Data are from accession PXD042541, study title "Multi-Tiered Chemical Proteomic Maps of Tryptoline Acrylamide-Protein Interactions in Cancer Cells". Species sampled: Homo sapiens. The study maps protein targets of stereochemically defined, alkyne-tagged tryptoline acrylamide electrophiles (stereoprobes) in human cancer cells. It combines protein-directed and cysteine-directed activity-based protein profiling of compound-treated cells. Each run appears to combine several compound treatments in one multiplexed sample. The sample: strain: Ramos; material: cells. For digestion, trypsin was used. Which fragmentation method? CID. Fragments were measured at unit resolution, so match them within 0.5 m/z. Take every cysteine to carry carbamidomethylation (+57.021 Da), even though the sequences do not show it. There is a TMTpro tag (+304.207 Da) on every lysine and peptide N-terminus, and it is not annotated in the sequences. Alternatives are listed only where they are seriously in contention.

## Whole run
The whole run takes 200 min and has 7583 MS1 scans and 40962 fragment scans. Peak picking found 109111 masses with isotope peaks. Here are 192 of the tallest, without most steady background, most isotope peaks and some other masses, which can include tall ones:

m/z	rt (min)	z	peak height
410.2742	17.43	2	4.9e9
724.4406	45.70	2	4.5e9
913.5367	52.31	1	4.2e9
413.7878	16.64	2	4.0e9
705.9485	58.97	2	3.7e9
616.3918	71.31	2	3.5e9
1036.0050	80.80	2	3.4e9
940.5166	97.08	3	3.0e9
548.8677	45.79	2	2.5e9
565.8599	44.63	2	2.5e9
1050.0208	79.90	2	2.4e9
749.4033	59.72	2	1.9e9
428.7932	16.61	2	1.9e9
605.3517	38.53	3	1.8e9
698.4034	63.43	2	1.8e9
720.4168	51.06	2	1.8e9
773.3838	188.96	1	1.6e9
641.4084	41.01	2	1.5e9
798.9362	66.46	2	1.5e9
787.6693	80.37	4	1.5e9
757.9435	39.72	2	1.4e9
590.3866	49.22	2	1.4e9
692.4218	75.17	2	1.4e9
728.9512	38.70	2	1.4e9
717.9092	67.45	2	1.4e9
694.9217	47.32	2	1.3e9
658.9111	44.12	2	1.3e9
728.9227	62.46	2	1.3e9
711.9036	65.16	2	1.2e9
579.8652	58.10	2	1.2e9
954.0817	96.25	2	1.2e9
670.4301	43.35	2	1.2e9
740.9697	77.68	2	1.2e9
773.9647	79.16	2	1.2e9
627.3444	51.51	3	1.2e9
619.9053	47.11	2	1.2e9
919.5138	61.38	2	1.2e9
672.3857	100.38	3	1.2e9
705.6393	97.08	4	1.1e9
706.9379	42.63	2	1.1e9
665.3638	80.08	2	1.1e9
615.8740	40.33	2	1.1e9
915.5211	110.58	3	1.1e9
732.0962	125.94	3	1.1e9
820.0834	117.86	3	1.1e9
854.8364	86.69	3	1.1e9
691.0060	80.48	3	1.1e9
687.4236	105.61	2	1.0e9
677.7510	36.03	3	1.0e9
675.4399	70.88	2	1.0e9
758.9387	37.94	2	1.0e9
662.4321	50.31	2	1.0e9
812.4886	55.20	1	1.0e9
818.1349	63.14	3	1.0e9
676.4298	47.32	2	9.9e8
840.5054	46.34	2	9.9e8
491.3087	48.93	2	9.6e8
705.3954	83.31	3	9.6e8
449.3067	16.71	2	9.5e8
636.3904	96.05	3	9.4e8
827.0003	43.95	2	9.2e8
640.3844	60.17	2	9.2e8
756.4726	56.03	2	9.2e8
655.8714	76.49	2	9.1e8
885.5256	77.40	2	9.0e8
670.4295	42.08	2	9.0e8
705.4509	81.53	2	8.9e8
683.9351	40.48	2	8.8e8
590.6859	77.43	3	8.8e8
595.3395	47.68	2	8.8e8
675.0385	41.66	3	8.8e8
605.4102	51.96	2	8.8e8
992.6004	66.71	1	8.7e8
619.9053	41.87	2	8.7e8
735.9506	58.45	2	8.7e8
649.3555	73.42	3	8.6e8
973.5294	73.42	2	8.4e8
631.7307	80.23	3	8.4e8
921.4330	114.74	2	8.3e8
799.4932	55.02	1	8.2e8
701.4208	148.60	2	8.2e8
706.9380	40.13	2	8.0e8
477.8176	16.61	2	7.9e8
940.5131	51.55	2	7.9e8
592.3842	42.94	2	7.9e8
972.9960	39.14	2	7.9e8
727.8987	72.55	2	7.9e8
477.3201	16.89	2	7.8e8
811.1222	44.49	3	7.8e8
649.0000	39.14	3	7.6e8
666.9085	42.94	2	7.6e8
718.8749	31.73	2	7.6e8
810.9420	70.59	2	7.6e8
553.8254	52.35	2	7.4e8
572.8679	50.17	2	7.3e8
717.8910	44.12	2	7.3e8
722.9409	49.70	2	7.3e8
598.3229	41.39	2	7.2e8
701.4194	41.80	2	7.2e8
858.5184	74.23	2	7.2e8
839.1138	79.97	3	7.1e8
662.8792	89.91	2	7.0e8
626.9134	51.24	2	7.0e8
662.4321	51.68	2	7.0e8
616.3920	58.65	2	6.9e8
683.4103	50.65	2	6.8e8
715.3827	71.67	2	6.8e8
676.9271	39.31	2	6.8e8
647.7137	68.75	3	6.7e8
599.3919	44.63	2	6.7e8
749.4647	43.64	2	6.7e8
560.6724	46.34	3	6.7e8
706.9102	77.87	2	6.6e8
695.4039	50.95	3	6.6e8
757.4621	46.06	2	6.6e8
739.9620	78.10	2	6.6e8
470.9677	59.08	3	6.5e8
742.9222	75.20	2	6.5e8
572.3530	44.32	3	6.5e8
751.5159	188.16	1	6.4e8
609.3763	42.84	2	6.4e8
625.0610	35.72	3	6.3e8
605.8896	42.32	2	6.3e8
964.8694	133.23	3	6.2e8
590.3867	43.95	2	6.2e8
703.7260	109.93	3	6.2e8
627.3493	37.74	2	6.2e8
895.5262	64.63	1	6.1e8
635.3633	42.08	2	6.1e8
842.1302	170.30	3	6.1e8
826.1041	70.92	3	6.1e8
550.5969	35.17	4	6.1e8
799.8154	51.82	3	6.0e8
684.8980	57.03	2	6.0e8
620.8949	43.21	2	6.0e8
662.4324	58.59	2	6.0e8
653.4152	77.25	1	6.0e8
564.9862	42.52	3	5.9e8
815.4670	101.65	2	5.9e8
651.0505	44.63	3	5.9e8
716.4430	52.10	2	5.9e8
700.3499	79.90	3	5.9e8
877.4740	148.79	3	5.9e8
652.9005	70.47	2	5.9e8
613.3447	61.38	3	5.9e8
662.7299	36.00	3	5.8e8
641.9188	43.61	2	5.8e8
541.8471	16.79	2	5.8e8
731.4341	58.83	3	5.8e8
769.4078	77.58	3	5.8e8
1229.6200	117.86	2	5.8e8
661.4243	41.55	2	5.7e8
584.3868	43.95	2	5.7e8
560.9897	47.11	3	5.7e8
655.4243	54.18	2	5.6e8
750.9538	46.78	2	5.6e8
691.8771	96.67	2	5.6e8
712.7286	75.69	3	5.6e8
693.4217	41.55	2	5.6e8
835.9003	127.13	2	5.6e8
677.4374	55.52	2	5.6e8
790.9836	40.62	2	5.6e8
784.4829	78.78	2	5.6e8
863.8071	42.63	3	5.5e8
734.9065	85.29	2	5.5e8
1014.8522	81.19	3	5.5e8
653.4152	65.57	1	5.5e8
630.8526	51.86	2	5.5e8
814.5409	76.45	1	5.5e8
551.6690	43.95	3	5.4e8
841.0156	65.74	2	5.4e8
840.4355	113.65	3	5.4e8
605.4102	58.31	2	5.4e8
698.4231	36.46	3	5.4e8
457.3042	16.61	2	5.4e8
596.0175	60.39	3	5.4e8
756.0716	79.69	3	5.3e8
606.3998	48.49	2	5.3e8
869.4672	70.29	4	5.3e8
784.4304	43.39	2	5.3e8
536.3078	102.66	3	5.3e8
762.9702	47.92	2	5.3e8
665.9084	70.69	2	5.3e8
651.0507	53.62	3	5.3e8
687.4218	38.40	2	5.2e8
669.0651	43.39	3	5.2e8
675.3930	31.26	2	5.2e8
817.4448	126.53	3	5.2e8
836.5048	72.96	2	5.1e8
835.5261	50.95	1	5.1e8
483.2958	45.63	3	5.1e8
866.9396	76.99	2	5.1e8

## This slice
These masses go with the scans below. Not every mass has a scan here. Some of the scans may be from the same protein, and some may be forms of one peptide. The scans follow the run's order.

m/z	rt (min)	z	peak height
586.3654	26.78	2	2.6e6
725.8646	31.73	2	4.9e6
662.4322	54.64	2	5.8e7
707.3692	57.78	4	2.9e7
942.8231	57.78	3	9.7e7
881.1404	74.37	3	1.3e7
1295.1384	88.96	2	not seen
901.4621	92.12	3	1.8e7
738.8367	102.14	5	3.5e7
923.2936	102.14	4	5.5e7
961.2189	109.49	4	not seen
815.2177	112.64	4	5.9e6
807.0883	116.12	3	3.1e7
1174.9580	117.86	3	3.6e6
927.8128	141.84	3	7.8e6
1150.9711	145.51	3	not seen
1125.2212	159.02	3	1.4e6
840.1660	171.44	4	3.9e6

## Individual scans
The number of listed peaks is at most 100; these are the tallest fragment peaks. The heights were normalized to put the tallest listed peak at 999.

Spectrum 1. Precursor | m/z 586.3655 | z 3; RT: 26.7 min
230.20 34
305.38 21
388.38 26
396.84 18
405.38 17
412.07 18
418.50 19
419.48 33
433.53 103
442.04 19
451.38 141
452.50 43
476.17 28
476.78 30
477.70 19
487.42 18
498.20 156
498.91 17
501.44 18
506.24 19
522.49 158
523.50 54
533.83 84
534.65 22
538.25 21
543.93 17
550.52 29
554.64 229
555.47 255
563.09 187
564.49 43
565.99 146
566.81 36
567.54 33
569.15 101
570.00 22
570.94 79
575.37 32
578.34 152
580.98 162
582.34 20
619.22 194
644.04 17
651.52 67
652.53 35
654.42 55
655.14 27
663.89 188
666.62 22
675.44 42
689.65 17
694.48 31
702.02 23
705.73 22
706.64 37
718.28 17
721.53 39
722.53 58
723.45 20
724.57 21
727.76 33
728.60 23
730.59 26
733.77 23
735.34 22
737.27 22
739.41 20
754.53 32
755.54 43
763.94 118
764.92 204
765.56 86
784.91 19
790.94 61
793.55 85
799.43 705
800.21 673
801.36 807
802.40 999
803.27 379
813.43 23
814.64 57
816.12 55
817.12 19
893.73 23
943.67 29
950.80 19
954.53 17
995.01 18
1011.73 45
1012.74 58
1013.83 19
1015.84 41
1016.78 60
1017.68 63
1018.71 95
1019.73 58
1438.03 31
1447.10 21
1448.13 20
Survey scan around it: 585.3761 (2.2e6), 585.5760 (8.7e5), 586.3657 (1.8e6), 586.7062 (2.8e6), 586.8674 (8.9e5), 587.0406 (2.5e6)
Sequence: no peptide assigned

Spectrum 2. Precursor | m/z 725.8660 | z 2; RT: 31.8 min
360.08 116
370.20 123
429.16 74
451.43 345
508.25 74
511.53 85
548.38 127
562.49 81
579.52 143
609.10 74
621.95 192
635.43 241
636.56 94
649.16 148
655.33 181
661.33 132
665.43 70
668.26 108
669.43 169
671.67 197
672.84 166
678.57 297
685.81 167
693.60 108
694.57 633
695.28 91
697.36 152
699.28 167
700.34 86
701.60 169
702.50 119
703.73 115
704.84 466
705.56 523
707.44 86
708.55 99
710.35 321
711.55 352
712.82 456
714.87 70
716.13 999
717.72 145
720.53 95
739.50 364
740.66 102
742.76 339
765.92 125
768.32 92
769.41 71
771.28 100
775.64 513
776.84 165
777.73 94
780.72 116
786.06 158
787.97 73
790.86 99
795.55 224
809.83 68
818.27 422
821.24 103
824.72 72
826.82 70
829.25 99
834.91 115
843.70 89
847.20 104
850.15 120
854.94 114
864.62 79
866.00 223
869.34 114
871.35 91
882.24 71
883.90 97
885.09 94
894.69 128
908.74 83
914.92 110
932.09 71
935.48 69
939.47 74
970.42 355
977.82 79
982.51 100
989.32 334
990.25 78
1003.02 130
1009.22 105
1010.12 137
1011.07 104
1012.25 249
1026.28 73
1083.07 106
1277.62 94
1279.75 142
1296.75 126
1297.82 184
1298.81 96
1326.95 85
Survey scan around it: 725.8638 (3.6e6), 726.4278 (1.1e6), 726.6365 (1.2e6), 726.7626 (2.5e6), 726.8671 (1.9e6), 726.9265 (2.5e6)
Sequence: not identified

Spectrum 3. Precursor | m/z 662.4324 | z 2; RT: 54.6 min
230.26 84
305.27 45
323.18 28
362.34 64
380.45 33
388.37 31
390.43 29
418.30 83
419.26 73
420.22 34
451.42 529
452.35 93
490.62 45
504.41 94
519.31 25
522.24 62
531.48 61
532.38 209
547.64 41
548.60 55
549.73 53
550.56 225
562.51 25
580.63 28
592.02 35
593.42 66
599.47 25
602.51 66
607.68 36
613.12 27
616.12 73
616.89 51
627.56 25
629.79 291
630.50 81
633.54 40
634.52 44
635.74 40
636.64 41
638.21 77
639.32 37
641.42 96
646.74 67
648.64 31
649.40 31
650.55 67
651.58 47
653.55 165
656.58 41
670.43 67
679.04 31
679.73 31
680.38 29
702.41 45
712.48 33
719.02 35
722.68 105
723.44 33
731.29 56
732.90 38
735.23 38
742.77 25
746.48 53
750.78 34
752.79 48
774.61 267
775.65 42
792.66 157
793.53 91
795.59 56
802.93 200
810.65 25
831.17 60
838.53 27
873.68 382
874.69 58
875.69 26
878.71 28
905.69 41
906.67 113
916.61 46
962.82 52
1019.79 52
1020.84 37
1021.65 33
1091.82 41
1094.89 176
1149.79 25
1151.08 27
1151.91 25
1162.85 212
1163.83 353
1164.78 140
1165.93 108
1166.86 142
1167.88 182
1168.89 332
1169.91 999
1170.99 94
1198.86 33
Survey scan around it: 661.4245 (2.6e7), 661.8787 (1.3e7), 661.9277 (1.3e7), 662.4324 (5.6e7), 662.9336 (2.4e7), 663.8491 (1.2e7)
Sequence: ILAEAAK
Assignment confidence: 0.98
Next best: n/a
Protein: DNA repair protein RAD51 homolog 1 (RAD51, Q06609)
What each peak is:
451.42  y1
593.42  y3
722.68  y4
906.67  y6
418.30  b1
531.48  b2
602.51  b3
873.68  b6
504.41  y2-H2O
390.43  a1
774.61  a5
653.55  prec-H2O²⁺
452.35  y1 M+1
874.69  b6 M+1

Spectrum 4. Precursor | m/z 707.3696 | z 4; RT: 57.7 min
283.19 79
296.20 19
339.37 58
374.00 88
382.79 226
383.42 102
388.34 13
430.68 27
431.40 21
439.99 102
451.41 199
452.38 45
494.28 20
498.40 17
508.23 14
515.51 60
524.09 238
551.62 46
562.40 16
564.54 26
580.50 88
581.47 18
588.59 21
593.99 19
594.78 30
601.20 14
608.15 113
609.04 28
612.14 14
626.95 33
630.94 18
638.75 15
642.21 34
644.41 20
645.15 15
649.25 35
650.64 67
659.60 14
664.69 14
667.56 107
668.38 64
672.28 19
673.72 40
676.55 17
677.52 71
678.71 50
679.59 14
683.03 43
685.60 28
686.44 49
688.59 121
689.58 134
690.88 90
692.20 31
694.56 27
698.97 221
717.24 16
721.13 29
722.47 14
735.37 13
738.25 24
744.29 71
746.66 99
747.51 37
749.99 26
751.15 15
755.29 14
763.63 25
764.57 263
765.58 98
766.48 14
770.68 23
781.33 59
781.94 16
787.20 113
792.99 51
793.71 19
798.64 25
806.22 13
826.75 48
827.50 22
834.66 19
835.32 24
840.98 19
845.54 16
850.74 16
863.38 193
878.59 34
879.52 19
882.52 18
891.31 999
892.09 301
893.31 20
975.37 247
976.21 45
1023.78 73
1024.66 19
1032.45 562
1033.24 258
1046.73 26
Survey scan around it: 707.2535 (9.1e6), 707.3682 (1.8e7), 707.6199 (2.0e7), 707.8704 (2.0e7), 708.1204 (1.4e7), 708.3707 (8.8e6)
Sequence: AHTPYINIYNCEPANPSEK
Assignment confidence: 0.99
Next best: n/a
Protein: B-lymphocyte antigen CD20 (MS4A1, P11836)
What each peak is:
451.41  y1
580.50  y2
667.56  y3
764.57  y4
382.79  y4²⁺
878.59  y5
439.99  y5²⁺
1046.73  y7
524.09  y7²⁺
863.38  y12²⁺
608.15  b8²⁺
689.58  b9²⁺
746.66  b10²⁺
826.75  b11²⁺
891.31  b12²⁺
975.37  b14²⁺
1032.45  b15²⁺
452.38  y1 M+1
581.47  y2 M+1
765.58  y4 M+1
879.52  y5 M+1

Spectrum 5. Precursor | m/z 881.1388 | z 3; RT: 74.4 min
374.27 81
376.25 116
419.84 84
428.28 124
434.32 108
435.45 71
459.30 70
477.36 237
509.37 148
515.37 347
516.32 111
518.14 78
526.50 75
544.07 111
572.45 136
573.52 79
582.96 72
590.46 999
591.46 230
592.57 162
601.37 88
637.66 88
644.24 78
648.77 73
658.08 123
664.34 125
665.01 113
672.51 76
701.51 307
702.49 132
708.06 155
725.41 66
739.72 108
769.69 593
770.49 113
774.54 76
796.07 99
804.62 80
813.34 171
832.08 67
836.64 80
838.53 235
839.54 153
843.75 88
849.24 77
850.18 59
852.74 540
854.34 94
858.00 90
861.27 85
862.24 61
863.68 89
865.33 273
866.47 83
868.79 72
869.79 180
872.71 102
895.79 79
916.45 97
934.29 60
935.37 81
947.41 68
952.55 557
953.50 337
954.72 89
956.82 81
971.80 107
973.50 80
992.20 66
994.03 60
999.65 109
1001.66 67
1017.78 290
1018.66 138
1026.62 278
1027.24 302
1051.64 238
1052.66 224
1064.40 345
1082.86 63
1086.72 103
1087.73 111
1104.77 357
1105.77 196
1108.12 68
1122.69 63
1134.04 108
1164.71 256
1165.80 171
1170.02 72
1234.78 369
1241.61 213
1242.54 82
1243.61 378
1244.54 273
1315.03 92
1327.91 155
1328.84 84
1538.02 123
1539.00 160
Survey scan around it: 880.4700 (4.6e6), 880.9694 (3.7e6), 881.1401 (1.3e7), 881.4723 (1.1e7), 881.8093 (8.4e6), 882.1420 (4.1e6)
Sequence: ATIPSNESPLYLVNHGESGPVR
Assignment confidence: 0.99
Next best: n/a
Protein: Protein transport protein Sec24D (SEC24D, O94855)
What each peak is:
428.28  y4
515.37  y5
701.51  y7
838.53  y8
419.84  y8²⁺
952.55  y9
1051.64  y10
526.50  y10²⁺
1164.71  y11
582.96  y11²⁺
1327.91  y12
664.34  y12²⁺
1538.02  y14
769.69  y14²⁺
813.34  y15²⁺
1026.62  y19²⁺
376.25  b1
477.36  b2
590.46  b3
774.54  b5
1104.77  b8
739.72  b11²⁺
796.07  b12²⁺
1064.40  b17²⁺
459.30  b2-H2O
572.45  b3-H2O
1086.72  b8-H2O
836.64  b13-H2O²⁺
999.65  b16²⁺ or b7-H2O
1017.78  b7 or y19-H2O²⁺
516.32  y5 M+1
591.46  b3 M+1
702.49  y7 M+1
839.54  y8 M+1
953.50  y9 M+1
1105.77  b8 M+1
1165.80  y11 M+1
1328.84  y12 M+1

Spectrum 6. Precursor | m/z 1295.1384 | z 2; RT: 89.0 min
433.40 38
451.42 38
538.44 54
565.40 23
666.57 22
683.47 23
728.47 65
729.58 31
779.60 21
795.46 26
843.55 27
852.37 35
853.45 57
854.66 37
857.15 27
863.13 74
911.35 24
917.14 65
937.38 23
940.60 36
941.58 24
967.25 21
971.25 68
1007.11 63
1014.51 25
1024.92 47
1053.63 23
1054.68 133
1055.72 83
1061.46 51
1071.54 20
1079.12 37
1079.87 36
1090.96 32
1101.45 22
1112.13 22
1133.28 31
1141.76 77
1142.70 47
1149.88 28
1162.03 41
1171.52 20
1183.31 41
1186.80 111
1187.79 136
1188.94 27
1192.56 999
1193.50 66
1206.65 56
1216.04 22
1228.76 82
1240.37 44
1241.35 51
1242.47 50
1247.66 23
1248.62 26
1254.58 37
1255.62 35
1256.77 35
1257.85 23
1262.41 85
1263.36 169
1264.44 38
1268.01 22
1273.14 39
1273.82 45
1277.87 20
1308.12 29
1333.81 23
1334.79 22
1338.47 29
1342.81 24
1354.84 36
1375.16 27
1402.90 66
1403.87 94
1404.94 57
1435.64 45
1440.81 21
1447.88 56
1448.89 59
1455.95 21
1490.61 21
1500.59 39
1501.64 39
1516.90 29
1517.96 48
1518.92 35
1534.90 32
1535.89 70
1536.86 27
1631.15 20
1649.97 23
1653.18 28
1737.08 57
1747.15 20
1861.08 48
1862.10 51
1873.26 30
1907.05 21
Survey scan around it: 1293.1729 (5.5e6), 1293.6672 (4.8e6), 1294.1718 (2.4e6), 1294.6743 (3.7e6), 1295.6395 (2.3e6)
Sequence: QSYGLSMDFNSPN[Deamidated]DYNK
Assignment confidence: 0.55
Next best: QSYGLSMDFNSPNDYNK picked at isotope +1 (prob. 0.25); QSYGLSMDFN[Deamidated]SPNDYNK (prob. 0.10)
Protein: AT-rich interactive domain-containing protein 2 (ARID2, Q68CP9)
What each peak is (best match):
451.42  y1
565.40  y2
728.47  y3
843.55  y4
1256.77  y8
1403.87  y9
1649.97  y11
1737.08  y12
1907.05  y14
683.47  b3
1186.80  b8
1333.81  b9
1447.88  b10
1534.90  b11
1747.15  b13
666.57  b3-NH3
1053.63  b7-H2O
1054.68  b7-NH3
1516.90  b11-H2O
1517.96  b11-NH3
729.58  y3 M+1
1257.85  y8 M+1
1334.79  b9 M+1
1404.94  y9 M+1
1448.89  b10 M+1

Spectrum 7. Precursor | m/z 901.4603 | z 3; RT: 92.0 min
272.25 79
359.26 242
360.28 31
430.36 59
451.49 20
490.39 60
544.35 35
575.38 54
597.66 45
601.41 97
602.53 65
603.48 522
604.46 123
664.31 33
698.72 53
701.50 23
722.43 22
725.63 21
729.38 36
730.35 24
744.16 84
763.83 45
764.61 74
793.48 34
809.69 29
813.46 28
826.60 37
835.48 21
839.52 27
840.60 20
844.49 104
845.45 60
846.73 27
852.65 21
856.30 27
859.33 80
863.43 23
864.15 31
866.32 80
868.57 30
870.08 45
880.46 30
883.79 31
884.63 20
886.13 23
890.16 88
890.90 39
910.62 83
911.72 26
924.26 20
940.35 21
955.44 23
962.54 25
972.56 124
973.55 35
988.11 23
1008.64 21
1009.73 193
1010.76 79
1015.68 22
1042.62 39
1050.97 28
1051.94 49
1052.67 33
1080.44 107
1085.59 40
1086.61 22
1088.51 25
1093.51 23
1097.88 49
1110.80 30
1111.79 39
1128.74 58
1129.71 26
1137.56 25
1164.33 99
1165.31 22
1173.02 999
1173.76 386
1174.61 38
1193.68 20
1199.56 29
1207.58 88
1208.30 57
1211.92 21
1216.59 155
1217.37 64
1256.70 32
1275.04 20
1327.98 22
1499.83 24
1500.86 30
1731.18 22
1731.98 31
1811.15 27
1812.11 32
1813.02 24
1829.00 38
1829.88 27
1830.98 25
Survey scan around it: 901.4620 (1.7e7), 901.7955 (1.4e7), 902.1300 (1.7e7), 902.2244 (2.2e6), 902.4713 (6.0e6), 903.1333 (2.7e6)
Sequence: GQIPPLVTTDCMIQDQGNASPR
Assignment confidence: 0.99
Next best: n/a
Protein: Protein transport protein Sec24D (SEC24D, O94855)
What each peak is:
272.25  y2
359.26  y3
430.36  y4
544.35  y5
601.41  y6
729.38  y7
844.49  y8
972.56  y9
1085.59  y10
1216.59  y11
490.39  b2
603.48  b3
910.62  b6
1009.73  b7
1110.80  b8
1211.92  b9
744.16  b11²⁺
1080.44  b17²⁺
1173.02  b19²⁺
575.38  a3
1207.58  b20-H2O²⁺ or b20-NH3²⁺
360.28  y3 M+1
604.46  b3 M+1
845.45  y8 M+1
911.72  b6 M+1
973.55  y9 M+1
1010.76  b7 M+1
1086.61  y10 M+1

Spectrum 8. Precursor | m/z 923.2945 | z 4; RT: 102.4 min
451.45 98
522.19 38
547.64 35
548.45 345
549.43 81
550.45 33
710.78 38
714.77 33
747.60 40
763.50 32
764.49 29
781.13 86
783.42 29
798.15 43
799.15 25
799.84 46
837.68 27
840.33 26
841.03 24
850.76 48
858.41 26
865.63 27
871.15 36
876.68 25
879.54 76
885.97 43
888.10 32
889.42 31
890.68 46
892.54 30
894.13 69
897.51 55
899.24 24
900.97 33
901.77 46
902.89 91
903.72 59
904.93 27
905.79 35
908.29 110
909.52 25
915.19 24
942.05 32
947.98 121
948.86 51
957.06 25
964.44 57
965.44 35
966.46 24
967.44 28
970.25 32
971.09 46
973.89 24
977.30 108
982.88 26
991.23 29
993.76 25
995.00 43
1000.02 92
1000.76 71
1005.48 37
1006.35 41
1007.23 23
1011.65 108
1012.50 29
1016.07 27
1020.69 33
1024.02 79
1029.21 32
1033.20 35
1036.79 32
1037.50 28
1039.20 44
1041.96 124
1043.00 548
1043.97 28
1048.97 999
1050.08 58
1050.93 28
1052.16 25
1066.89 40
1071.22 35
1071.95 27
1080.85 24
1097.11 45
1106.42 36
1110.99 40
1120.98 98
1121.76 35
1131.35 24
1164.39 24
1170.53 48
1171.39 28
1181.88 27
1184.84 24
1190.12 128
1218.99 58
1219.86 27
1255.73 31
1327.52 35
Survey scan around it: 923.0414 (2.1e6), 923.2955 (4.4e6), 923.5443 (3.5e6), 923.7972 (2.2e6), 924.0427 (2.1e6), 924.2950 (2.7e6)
Sequence: KEQTIEIKEEVVGLTETSSQPK
Assignment confidence: 0.98
Next best: n/a
Protein: B-lymphocyte antigen CD20 (MS4A1, P11836)
What each peak is:
451.45  y1
548.45  y2
763.50  y4
947.98  b17³⁺
1120.98  y15²⁺ or b11²⁺
1190.12  b13-H2O²⁺ or b13-NH3²⁺
549.43  y2 M+1

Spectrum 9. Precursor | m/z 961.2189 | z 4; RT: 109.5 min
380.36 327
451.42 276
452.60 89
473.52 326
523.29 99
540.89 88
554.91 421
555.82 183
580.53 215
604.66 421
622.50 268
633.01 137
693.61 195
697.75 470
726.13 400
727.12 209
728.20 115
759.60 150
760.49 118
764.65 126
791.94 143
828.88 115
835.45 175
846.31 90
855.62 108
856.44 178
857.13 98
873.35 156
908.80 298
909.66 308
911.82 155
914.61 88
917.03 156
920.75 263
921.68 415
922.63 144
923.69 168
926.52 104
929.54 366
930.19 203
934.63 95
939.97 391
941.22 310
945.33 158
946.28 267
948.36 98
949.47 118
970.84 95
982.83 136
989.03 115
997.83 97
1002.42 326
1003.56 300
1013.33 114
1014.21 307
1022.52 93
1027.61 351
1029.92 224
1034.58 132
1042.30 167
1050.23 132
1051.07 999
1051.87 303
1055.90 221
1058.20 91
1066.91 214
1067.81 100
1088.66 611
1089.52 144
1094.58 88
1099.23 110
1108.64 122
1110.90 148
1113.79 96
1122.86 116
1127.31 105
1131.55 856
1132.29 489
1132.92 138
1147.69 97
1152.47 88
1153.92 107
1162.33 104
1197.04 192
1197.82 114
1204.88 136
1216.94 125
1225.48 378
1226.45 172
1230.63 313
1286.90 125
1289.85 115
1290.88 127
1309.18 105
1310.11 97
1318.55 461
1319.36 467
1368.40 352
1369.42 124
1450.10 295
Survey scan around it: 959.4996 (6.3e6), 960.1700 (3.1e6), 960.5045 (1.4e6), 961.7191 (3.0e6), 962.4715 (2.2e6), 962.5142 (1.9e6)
Sequence: AFVHWYVGEGMEEGEFSEAREDM[Oxidation]AALEK
Assignment confidence: 0.99
Next best: n/a
Protein: Tubulin alpha-1A chain (TUBA1A, Q71U36) (or a close relative)
What each peak is:
451.42  y1
580.53  y2
693.61  y3
764.65  y4
835.45  y5
1002.42  y15²⁺
1225.48  y19²⁺
1289.85  y20²⁺
1318.55  y21²⁺
523.29  b2
622.50  b3
759.60  b4
380.36  b4²⁺
473.52  b5²⁺
1108.64  b6
554.91  b6²⁺
604.66  b7²⁺
633.01  b8²⁺
697.75  b9²⁺
726.13  b10²⁺
1230.63  b19²⁺
939.97  b14-H2O²⁺
452.60  y1 M+1

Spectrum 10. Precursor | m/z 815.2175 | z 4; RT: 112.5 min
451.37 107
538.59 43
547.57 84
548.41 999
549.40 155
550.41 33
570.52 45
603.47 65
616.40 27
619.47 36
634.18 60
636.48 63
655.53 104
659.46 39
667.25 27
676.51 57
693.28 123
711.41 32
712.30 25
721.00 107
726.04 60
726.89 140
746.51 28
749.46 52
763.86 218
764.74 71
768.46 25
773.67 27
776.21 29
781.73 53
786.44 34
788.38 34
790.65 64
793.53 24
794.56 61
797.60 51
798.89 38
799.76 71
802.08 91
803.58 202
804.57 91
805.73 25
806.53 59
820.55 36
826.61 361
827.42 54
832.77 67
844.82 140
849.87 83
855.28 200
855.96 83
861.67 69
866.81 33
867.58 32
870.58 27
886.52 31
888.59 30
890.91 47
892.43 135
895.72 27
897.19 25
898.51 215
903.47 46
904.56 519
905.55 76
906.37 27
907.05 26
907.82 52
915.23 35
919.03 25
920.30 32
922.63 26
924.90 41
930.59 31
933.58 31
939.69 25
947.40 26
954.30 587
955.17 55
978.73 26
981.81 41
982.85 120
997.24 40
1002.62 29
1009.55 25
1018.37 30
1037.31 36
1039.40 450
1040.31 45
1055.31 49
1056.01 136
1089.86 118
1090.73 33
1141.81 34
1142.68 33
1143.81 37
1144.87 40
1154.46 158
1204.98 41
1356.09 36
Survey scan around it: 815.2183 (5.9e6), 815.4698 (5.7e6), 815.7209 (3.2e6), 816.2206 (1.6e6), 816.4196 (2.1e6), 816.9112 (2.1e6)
Sequence: EQTIEIKEEVVGLTETSSQPK
Assignment confidence: 0.98
Next best: n/a
Protein: B-lymphocyte antigen CD20 (MS4A1, P11836)
What each peak is:
451.37  y1
548.41  y2
855.28  b9²⁺
954.30  b11²⁺
982.85  b12²⁺
1039.40  b13²⁺
1089.86  b14²⁺
1154.46  b15²⁺
904.56  y14²⁺ or b10²⁺
549.40  y2 M+1

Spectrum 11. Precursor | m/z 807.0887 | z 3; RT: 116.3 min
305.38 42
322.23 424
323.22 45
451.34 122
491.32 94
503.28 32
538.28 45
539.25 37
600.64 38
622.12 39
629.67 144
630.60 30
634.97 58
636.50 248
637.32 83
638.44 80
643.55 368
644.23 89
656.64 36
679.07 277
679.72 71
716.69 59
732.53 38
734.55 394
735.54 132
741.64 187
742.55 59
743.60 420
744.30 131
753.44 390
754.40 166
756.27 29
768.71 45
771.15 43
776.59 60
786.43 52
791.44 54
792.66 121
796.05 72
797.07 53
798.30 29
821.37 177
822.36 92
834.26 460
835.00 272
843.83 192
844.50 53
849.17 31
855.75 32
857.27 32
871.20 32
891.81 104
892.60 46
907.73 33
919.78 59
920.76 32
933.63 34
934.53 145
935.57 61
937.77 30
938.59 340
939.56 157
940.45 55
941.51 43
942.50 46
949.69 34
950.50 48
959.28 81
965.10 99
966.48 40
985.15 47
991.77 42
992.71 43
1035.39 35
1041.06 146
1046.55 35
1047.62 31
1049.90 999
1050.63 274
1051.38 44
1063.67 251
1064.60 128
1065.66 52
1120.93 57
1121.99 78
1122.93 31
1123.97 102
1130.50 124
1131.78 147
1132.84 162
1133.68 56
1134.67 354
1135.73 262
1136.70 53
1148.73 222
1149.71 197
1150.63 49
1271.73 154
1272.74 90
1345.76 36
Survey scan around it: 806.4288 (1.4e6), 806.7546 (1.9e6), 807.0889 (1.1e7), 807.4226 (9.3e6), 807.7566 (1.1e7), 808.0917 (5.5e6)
Sequence: WFN[Deamidated]GQPIHAELSPVTDFR
Assignment confidence: 0.98
Next best: n/a
Protein: Splicing factor U2AF 35 kDa subunit (U2AF1, Q01081)
What each peak is:
322.23  y2
538.28  y4
734.55  y6
821.37  y7
934.53  y8
1063.67  y9
1134.67  y10
1271.73  y11
636.50  y11²⁺
741.64  y13²⁺
834.26  y15²⁺
965.10  y17²⁺
491.32  b1
753.44  b3
938.59  b5
1148.73  b7
643.55  b8²⁺
679.07  b9²⁺
743.60  b10²⁺
843.83  b12²⁺
1049.90  b16²⁺
891.81  y16²⁺ or b13²⁺
735.54  y6 M+1
754.40  b3 M+1
822.36  y7 M+1
935.57  y8 M+1
939.56  b5 M+1
1064.60  y9 M+1
1135.73  y10 M+1
1149.71  b7 M+1
1272.74  y11 M+1

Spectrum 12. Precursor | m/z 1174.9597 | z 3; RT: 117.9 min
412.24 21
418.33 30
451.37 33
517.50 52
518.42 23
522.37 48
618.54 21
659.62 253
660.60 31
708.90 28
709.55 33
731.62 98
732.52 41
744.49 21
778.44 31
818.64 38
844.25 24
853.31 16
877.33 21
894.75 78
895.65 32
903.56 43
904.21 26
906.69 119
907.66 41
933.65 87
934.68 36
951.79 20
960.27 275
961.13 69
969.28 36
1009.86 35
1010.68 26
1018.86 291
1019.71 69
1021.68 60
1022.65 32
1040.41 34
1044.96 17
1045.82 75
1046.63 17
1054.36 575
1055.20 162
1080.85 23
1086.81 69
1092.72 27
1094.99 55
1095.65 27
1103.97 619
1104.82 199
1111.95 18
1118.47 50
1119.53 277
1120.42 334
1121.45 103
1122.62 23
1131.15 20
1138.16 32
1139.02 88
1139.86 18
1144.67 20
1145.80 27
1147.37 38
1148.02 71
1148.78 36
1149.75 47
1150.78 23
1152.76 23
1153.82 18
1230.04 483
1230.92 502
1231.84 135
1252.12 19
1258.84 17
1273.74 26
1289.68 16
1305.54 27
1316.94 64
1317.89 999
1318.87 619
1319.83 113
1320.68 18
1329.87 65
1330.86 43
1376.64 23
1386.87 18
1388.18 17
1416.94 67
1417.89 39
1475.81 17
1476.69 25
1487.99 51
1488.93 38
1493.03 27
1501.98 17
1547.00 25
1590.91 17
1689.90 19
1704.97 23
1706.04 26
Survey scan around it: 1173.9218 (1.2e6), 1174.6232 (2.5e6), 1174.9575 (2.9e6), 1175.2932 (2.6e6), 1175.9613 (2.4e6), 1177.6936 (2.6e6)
Sequence: IVTISDPNNAGCSATMVAVPAGADPSTVAK
Assignment confidence: 0.99
Next best: n/a
Protein: AT-rich interactive domain-containing protein 2 (ARID2, Q68CP9)
What each peak is:
451.37  y1
522.37  y2
906.69  y6
1021.68  y7
1092.72  y8
1149.75  y9
1317.89  y11
659.62  y11²⁺
1416.94  y12
1487.99  y13
418.33  b1
517.50  b2
618.54  b3
731.62  b4
818.64  b5
933.65  b6
1258.84  b9
1329.87  b10
1386.87  b11
1547.00  b12
1704.97  b14
903.56  b15²⁺
1018.86  b17²⁺
1054.36  b18²⁺
1103.97  b19²⁺
960.27  b16-H2O²⁺
518.42  b2 M+1
732.52  b4 M+1
907.66  y6 M+1
934.68  b6 M+1
1022.65  y7 M+1
1150.78  y9 M+1
1318.87  y11 M+1
1330.86  b10 M+1
1417.89  y12 M+1
1488.93  y13 M+1
1706.04  b14 M+1

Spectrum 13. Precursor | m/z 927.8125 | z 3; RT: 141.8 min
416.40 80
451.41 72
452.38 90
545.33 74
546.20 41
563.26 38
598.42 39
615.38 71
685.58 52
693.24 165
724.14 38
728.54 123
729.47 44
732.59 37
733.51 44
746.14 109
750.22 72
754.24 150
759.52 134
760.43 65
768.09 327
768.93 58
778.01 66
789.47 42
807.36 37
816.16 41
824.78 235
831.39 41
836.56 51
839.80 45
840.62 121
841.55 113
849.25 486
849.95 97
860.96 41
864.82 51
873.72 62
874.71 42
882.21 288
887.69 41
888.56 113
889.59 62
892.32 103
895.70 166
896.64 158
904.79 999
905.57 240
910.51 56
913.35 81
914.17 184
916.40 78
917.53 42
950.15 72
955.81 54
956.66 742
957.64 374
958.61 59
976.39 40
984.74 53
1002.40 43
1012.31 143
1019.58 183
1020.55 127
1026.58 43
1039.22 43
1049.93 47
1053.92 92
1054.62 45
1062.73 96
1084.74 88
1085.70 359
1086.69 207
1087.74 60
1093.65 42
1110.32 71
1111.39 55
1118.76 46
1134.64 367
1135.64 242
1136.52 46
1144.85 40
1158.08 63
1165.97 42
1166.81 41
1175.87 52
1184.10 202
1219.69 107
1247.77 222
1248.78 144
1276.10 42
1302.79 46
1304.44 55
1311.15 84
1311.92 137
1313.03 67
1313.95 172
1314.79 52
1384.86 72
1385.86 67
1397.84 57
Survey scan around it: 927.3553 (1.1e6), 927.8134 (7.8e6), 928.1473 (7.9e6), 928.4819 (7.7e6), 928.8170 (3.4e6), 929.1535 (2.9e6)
Sequence: FYILDEPTNHLDMETIEALGR
Assignment confidence: 0.99
Next best: n/a
Protein: ATP-binding cassette sub-family F member 3 (ABCF3, Q9NUQ8)
What each peak is:
416.40  y4
545.33  y5
759.52  y7
888.56  y8
1019.58  y9
1134.64  y10
1247.77  y11
1384.86  y12
693.24  y12²⁺
849.25  y15²⁺
913.35  y16²⁺
452.38  b1
728.54  b3
956.66  b5
1085.70  b6
1397.84  b9
768.09  b10²⁺
824.78  b11²⁺
882.21  b12²⁺
1012.31  b14²⁺
1062.73  b15²⁺
729.47  b3 M+1
760.43  y7 M+1
889.59  y8 M+1
957.64  b5 M+1
1020.55  y9 M+1
1086.69  b6 M+1
1135.64  y10 M+1
1248.78  y11 M+1
1385.86  y12 M+1

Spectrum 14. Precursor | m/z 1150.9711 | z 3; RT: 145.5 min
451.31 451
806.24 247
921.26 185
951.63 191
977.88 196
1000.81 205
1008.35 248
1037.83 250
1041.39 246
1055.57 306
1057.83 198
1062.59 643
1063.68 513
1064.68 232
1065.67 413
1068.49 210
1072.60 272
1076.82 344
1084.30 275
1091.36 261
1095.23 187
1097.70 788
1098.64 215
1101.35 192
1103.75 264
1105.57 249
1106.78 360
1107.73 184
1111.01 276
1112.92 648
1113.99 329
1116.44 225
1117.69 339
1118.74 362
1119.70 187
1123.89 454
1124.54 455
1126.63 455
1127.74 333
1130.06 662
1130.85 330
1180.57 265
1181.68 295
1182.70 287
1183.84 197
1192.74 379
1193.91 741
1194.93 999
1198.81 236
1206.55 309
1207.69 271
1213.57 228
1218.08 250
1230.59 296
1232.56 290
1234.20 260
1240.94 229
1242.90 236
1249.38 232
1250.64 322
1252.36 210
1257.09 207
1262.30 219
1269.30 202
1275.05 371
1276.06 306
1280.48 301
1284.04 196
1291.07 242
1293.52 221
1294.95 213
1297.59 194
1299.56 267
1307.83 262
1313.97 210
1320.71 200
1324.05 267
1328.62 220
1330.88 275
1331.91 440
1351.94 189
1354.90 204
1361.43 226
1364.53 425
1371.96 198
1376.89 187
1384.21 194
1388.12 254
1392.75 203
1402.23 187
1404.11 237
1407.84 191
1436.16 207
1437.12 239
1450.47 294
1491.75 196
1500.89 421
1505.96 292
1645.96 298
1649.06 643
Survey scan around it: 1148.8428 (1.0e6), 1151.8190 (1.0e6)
Sequence: QFEGLADKLSFGLEDEPLETATK
Assignment confidence: 0.99
Next best: n/a
Protein: Erlin-2 (ERLIN2, O94905)
What each peak is:
451.31  y1
1192.74  y8
1307.83  y9
921.26  y14²⁺
977.88  y15²⁺
1193.91  y16²⁺
1371.96  y20²⁺
1065.67  b7
806.24  b9²⁺
951.63  b12²⁺
1008.35  b13²⁺
1072.60  b14²⁺
1130.06  b15²⁺
1194.93  b16²⁺
1364.53  b19²⁺
1450.47  b21²⁺
1500.89  b22²⁺

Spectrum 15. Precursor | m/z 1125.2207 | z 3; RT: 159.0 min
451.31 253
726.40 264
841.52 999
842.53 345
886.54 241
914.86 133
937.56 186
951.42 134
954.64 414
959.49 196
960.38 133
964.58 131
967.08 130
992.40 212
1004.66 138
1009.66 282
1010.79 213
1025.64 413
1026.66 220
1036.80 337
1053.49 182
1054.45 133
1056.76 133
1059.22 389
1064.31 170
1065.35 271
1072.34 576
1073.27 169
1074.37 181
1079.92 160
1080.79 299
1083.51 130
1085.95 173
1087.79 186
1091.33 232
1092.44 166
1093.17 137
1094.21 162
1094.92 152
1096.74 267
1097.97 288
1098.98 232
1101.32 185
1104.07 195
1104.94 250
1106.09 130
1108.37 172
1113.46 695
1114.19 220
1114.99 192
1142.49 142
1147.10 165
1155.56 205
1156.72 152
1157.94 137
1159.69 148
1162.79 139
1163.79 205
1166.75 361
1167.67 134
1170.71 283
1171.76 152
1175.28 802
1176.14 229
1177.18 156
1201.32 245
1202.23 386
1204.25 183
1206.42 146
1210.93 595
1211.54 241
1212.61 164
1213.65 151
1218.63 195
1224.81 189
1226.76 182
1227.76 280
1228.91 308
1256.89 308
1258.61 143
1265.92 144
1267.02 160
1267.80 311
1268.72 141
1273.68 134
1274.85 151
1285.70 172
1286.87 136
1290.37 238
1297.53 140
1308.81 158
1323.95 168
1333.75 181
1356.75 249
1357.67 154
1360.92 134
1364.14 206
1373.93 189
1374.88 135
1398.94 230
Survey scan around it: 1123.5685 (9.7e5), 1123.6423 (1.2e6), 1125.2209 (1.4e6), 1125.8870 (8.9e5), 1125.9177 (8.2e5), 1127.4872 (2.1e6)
Sequence: ATDFFGGILM[Oxidation]NNTTDVEMAAIDCDK
Assignment confidence: 0.95
Next best: n/a
Protein: Protein transport protein Sec24D (SEC24D, O94855)
What each peak is:
451.31  y1
726.40  y3
841.52  y4
954.64  y5
1025.64  y6
1096.74  y7
1227.76  y8
1356.75  y9
886.54  b5
1113.46  b8
1226.76  b9
1373.93  b10
1009.66  b16²⁺
1175.28  b19²⁺
1210.93  b20²⁺
842.53  y4 M+1
1026.66  y6 M+1
1357.67  y9 M+1
1374.88  b10 M+1

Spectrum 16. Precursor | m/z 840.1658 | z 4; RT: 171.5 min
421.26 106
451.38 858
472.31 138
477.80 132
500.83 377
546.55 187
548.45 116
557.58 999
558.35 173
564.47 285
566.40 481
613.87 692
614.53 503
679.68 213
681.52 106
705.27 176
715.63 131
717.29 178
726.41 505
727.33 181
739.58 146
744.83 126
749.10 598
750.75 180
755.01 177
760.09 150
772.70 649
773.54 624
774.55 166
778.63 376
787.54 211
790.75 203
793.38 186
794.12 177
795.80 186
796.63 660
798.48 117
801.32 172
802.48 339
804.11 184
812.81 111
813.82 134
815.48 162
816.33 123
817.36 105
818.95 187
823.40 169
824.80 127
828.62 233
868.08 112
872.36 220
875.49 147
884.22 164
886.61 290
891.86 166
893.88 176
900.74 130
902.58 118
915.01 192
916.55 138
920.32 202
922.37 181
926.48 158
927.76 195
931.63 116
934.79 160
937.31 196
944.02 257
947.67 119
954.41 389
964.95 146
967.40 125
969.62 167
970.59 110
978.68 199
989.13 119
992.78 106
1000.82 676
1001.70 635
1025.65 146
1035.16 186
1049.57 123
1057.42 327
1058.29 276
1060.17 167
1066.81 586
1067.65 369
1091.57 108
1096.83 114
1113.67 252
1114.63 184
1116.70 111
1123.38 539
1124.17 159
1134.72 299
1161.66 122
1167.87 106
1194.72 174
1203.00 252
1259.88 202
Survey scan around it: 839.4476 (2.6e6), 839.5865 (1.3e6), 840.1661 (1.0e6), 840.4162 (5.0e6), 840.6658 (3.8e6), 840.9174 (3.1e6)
Relative to scan 15, the neutral mass is about 16.01 Da lighter. The peaks in common include that scan's b5, b8, y1, y3, y5 and y6.
Sequence: ATDFFGGILMNNTTDVEMAAIDCDK
Assignment confidence: 0.99
Next best: n/a
Protein: Protein transport protein Sec24D (SEC24D, O94855)
What each peak is:
451.38  y1
566.40  y2
726.41  y3
954.41  y5
1025.65  y6
614.53  y8²⁺
944.02  y14²⁺
1066.81  y16²⁺
1123.38  y17²⁺
739.58  b4
886.61  b5
1113.67  b8
564.47  a3
727.33  y3 M+1
1114.63  b8 M+1

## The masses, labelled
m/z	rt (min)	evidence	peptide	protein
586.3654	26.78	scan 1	unassigned	-
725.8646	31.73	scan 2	unassigned	-
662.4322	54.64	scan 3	ILAEAAK	RAD51
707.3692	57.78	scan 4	AHTPYINIYNCEPANPSEK	MS4A1
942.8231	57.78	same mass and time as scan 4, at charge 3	AHTPYINIYNCEPANPSEK	MS4A1
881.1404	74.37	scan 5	ATIPSNESPLYLVNHGESGPVR	SEC24D
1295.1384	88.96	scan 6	QSYGLSMDFNSPN[Deamidated]DYNK (uncertain)	ARID2
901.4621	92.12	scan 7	GQIPPLVTTDCMIQDQGNASPR	SEC24D
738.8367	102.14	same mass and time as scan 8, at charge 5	KEQTIEIKEEVVGLTETSSQPK	MS4A1
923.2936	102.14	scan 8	KEQTIEIKEEVVGLTETSSQPK	MS4A1
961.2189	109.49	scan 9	AFVHWYVGEGMEEGEFSEAREDM[Oxidation]AALEK	TUBA1A (or a close relative)
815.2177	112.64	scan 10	EQTIEIKEEVVGLTETSSQPK	MS4A1
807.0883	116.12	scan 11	WFN[Deamidated]GQPIHAELSPVTDFR	U2AF1
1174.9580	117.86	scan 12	IVTISDPNNAGCSATMVAVPAGADPSTVAK	ARID2
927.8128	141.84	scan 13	FYILDEPTNHLDMETIEALGR	ABCF3
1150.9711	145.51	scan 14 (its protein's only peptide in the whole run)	QFEGLADKLSFGLEDEPLETATK	ERLIN2 (rests on one peptide)
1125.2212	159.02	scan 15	ATDFFGGILM[Oxidation]NNTTDVEMAAIDCDK	SEC24D
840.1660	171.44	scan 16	ATDFFGGILMNNTTDVEMAAIDCDK	SEC24D

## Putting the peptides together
- Scans 4, 8 and 10: 3 peptides of B-lymphocyte antigen CD20 (MS4A1, P11836). These scans cover residues 157-175 and 236-257 of its 297 residues.
- Scans 5, 7, 15 and 16: 3 peptides of Protein transport protein Sec24D (SEC24D, O94855). These scans cover residues 289-310, 341-362 and 701-725 of its 1032 residues.
- Scans 6 and 12: 2 peptides of AT-rich interactive domain-containing protein 2 (ARID2, Q68CP9). These scans cover residues 144-160 and 1538-1567 of its 1835 residues.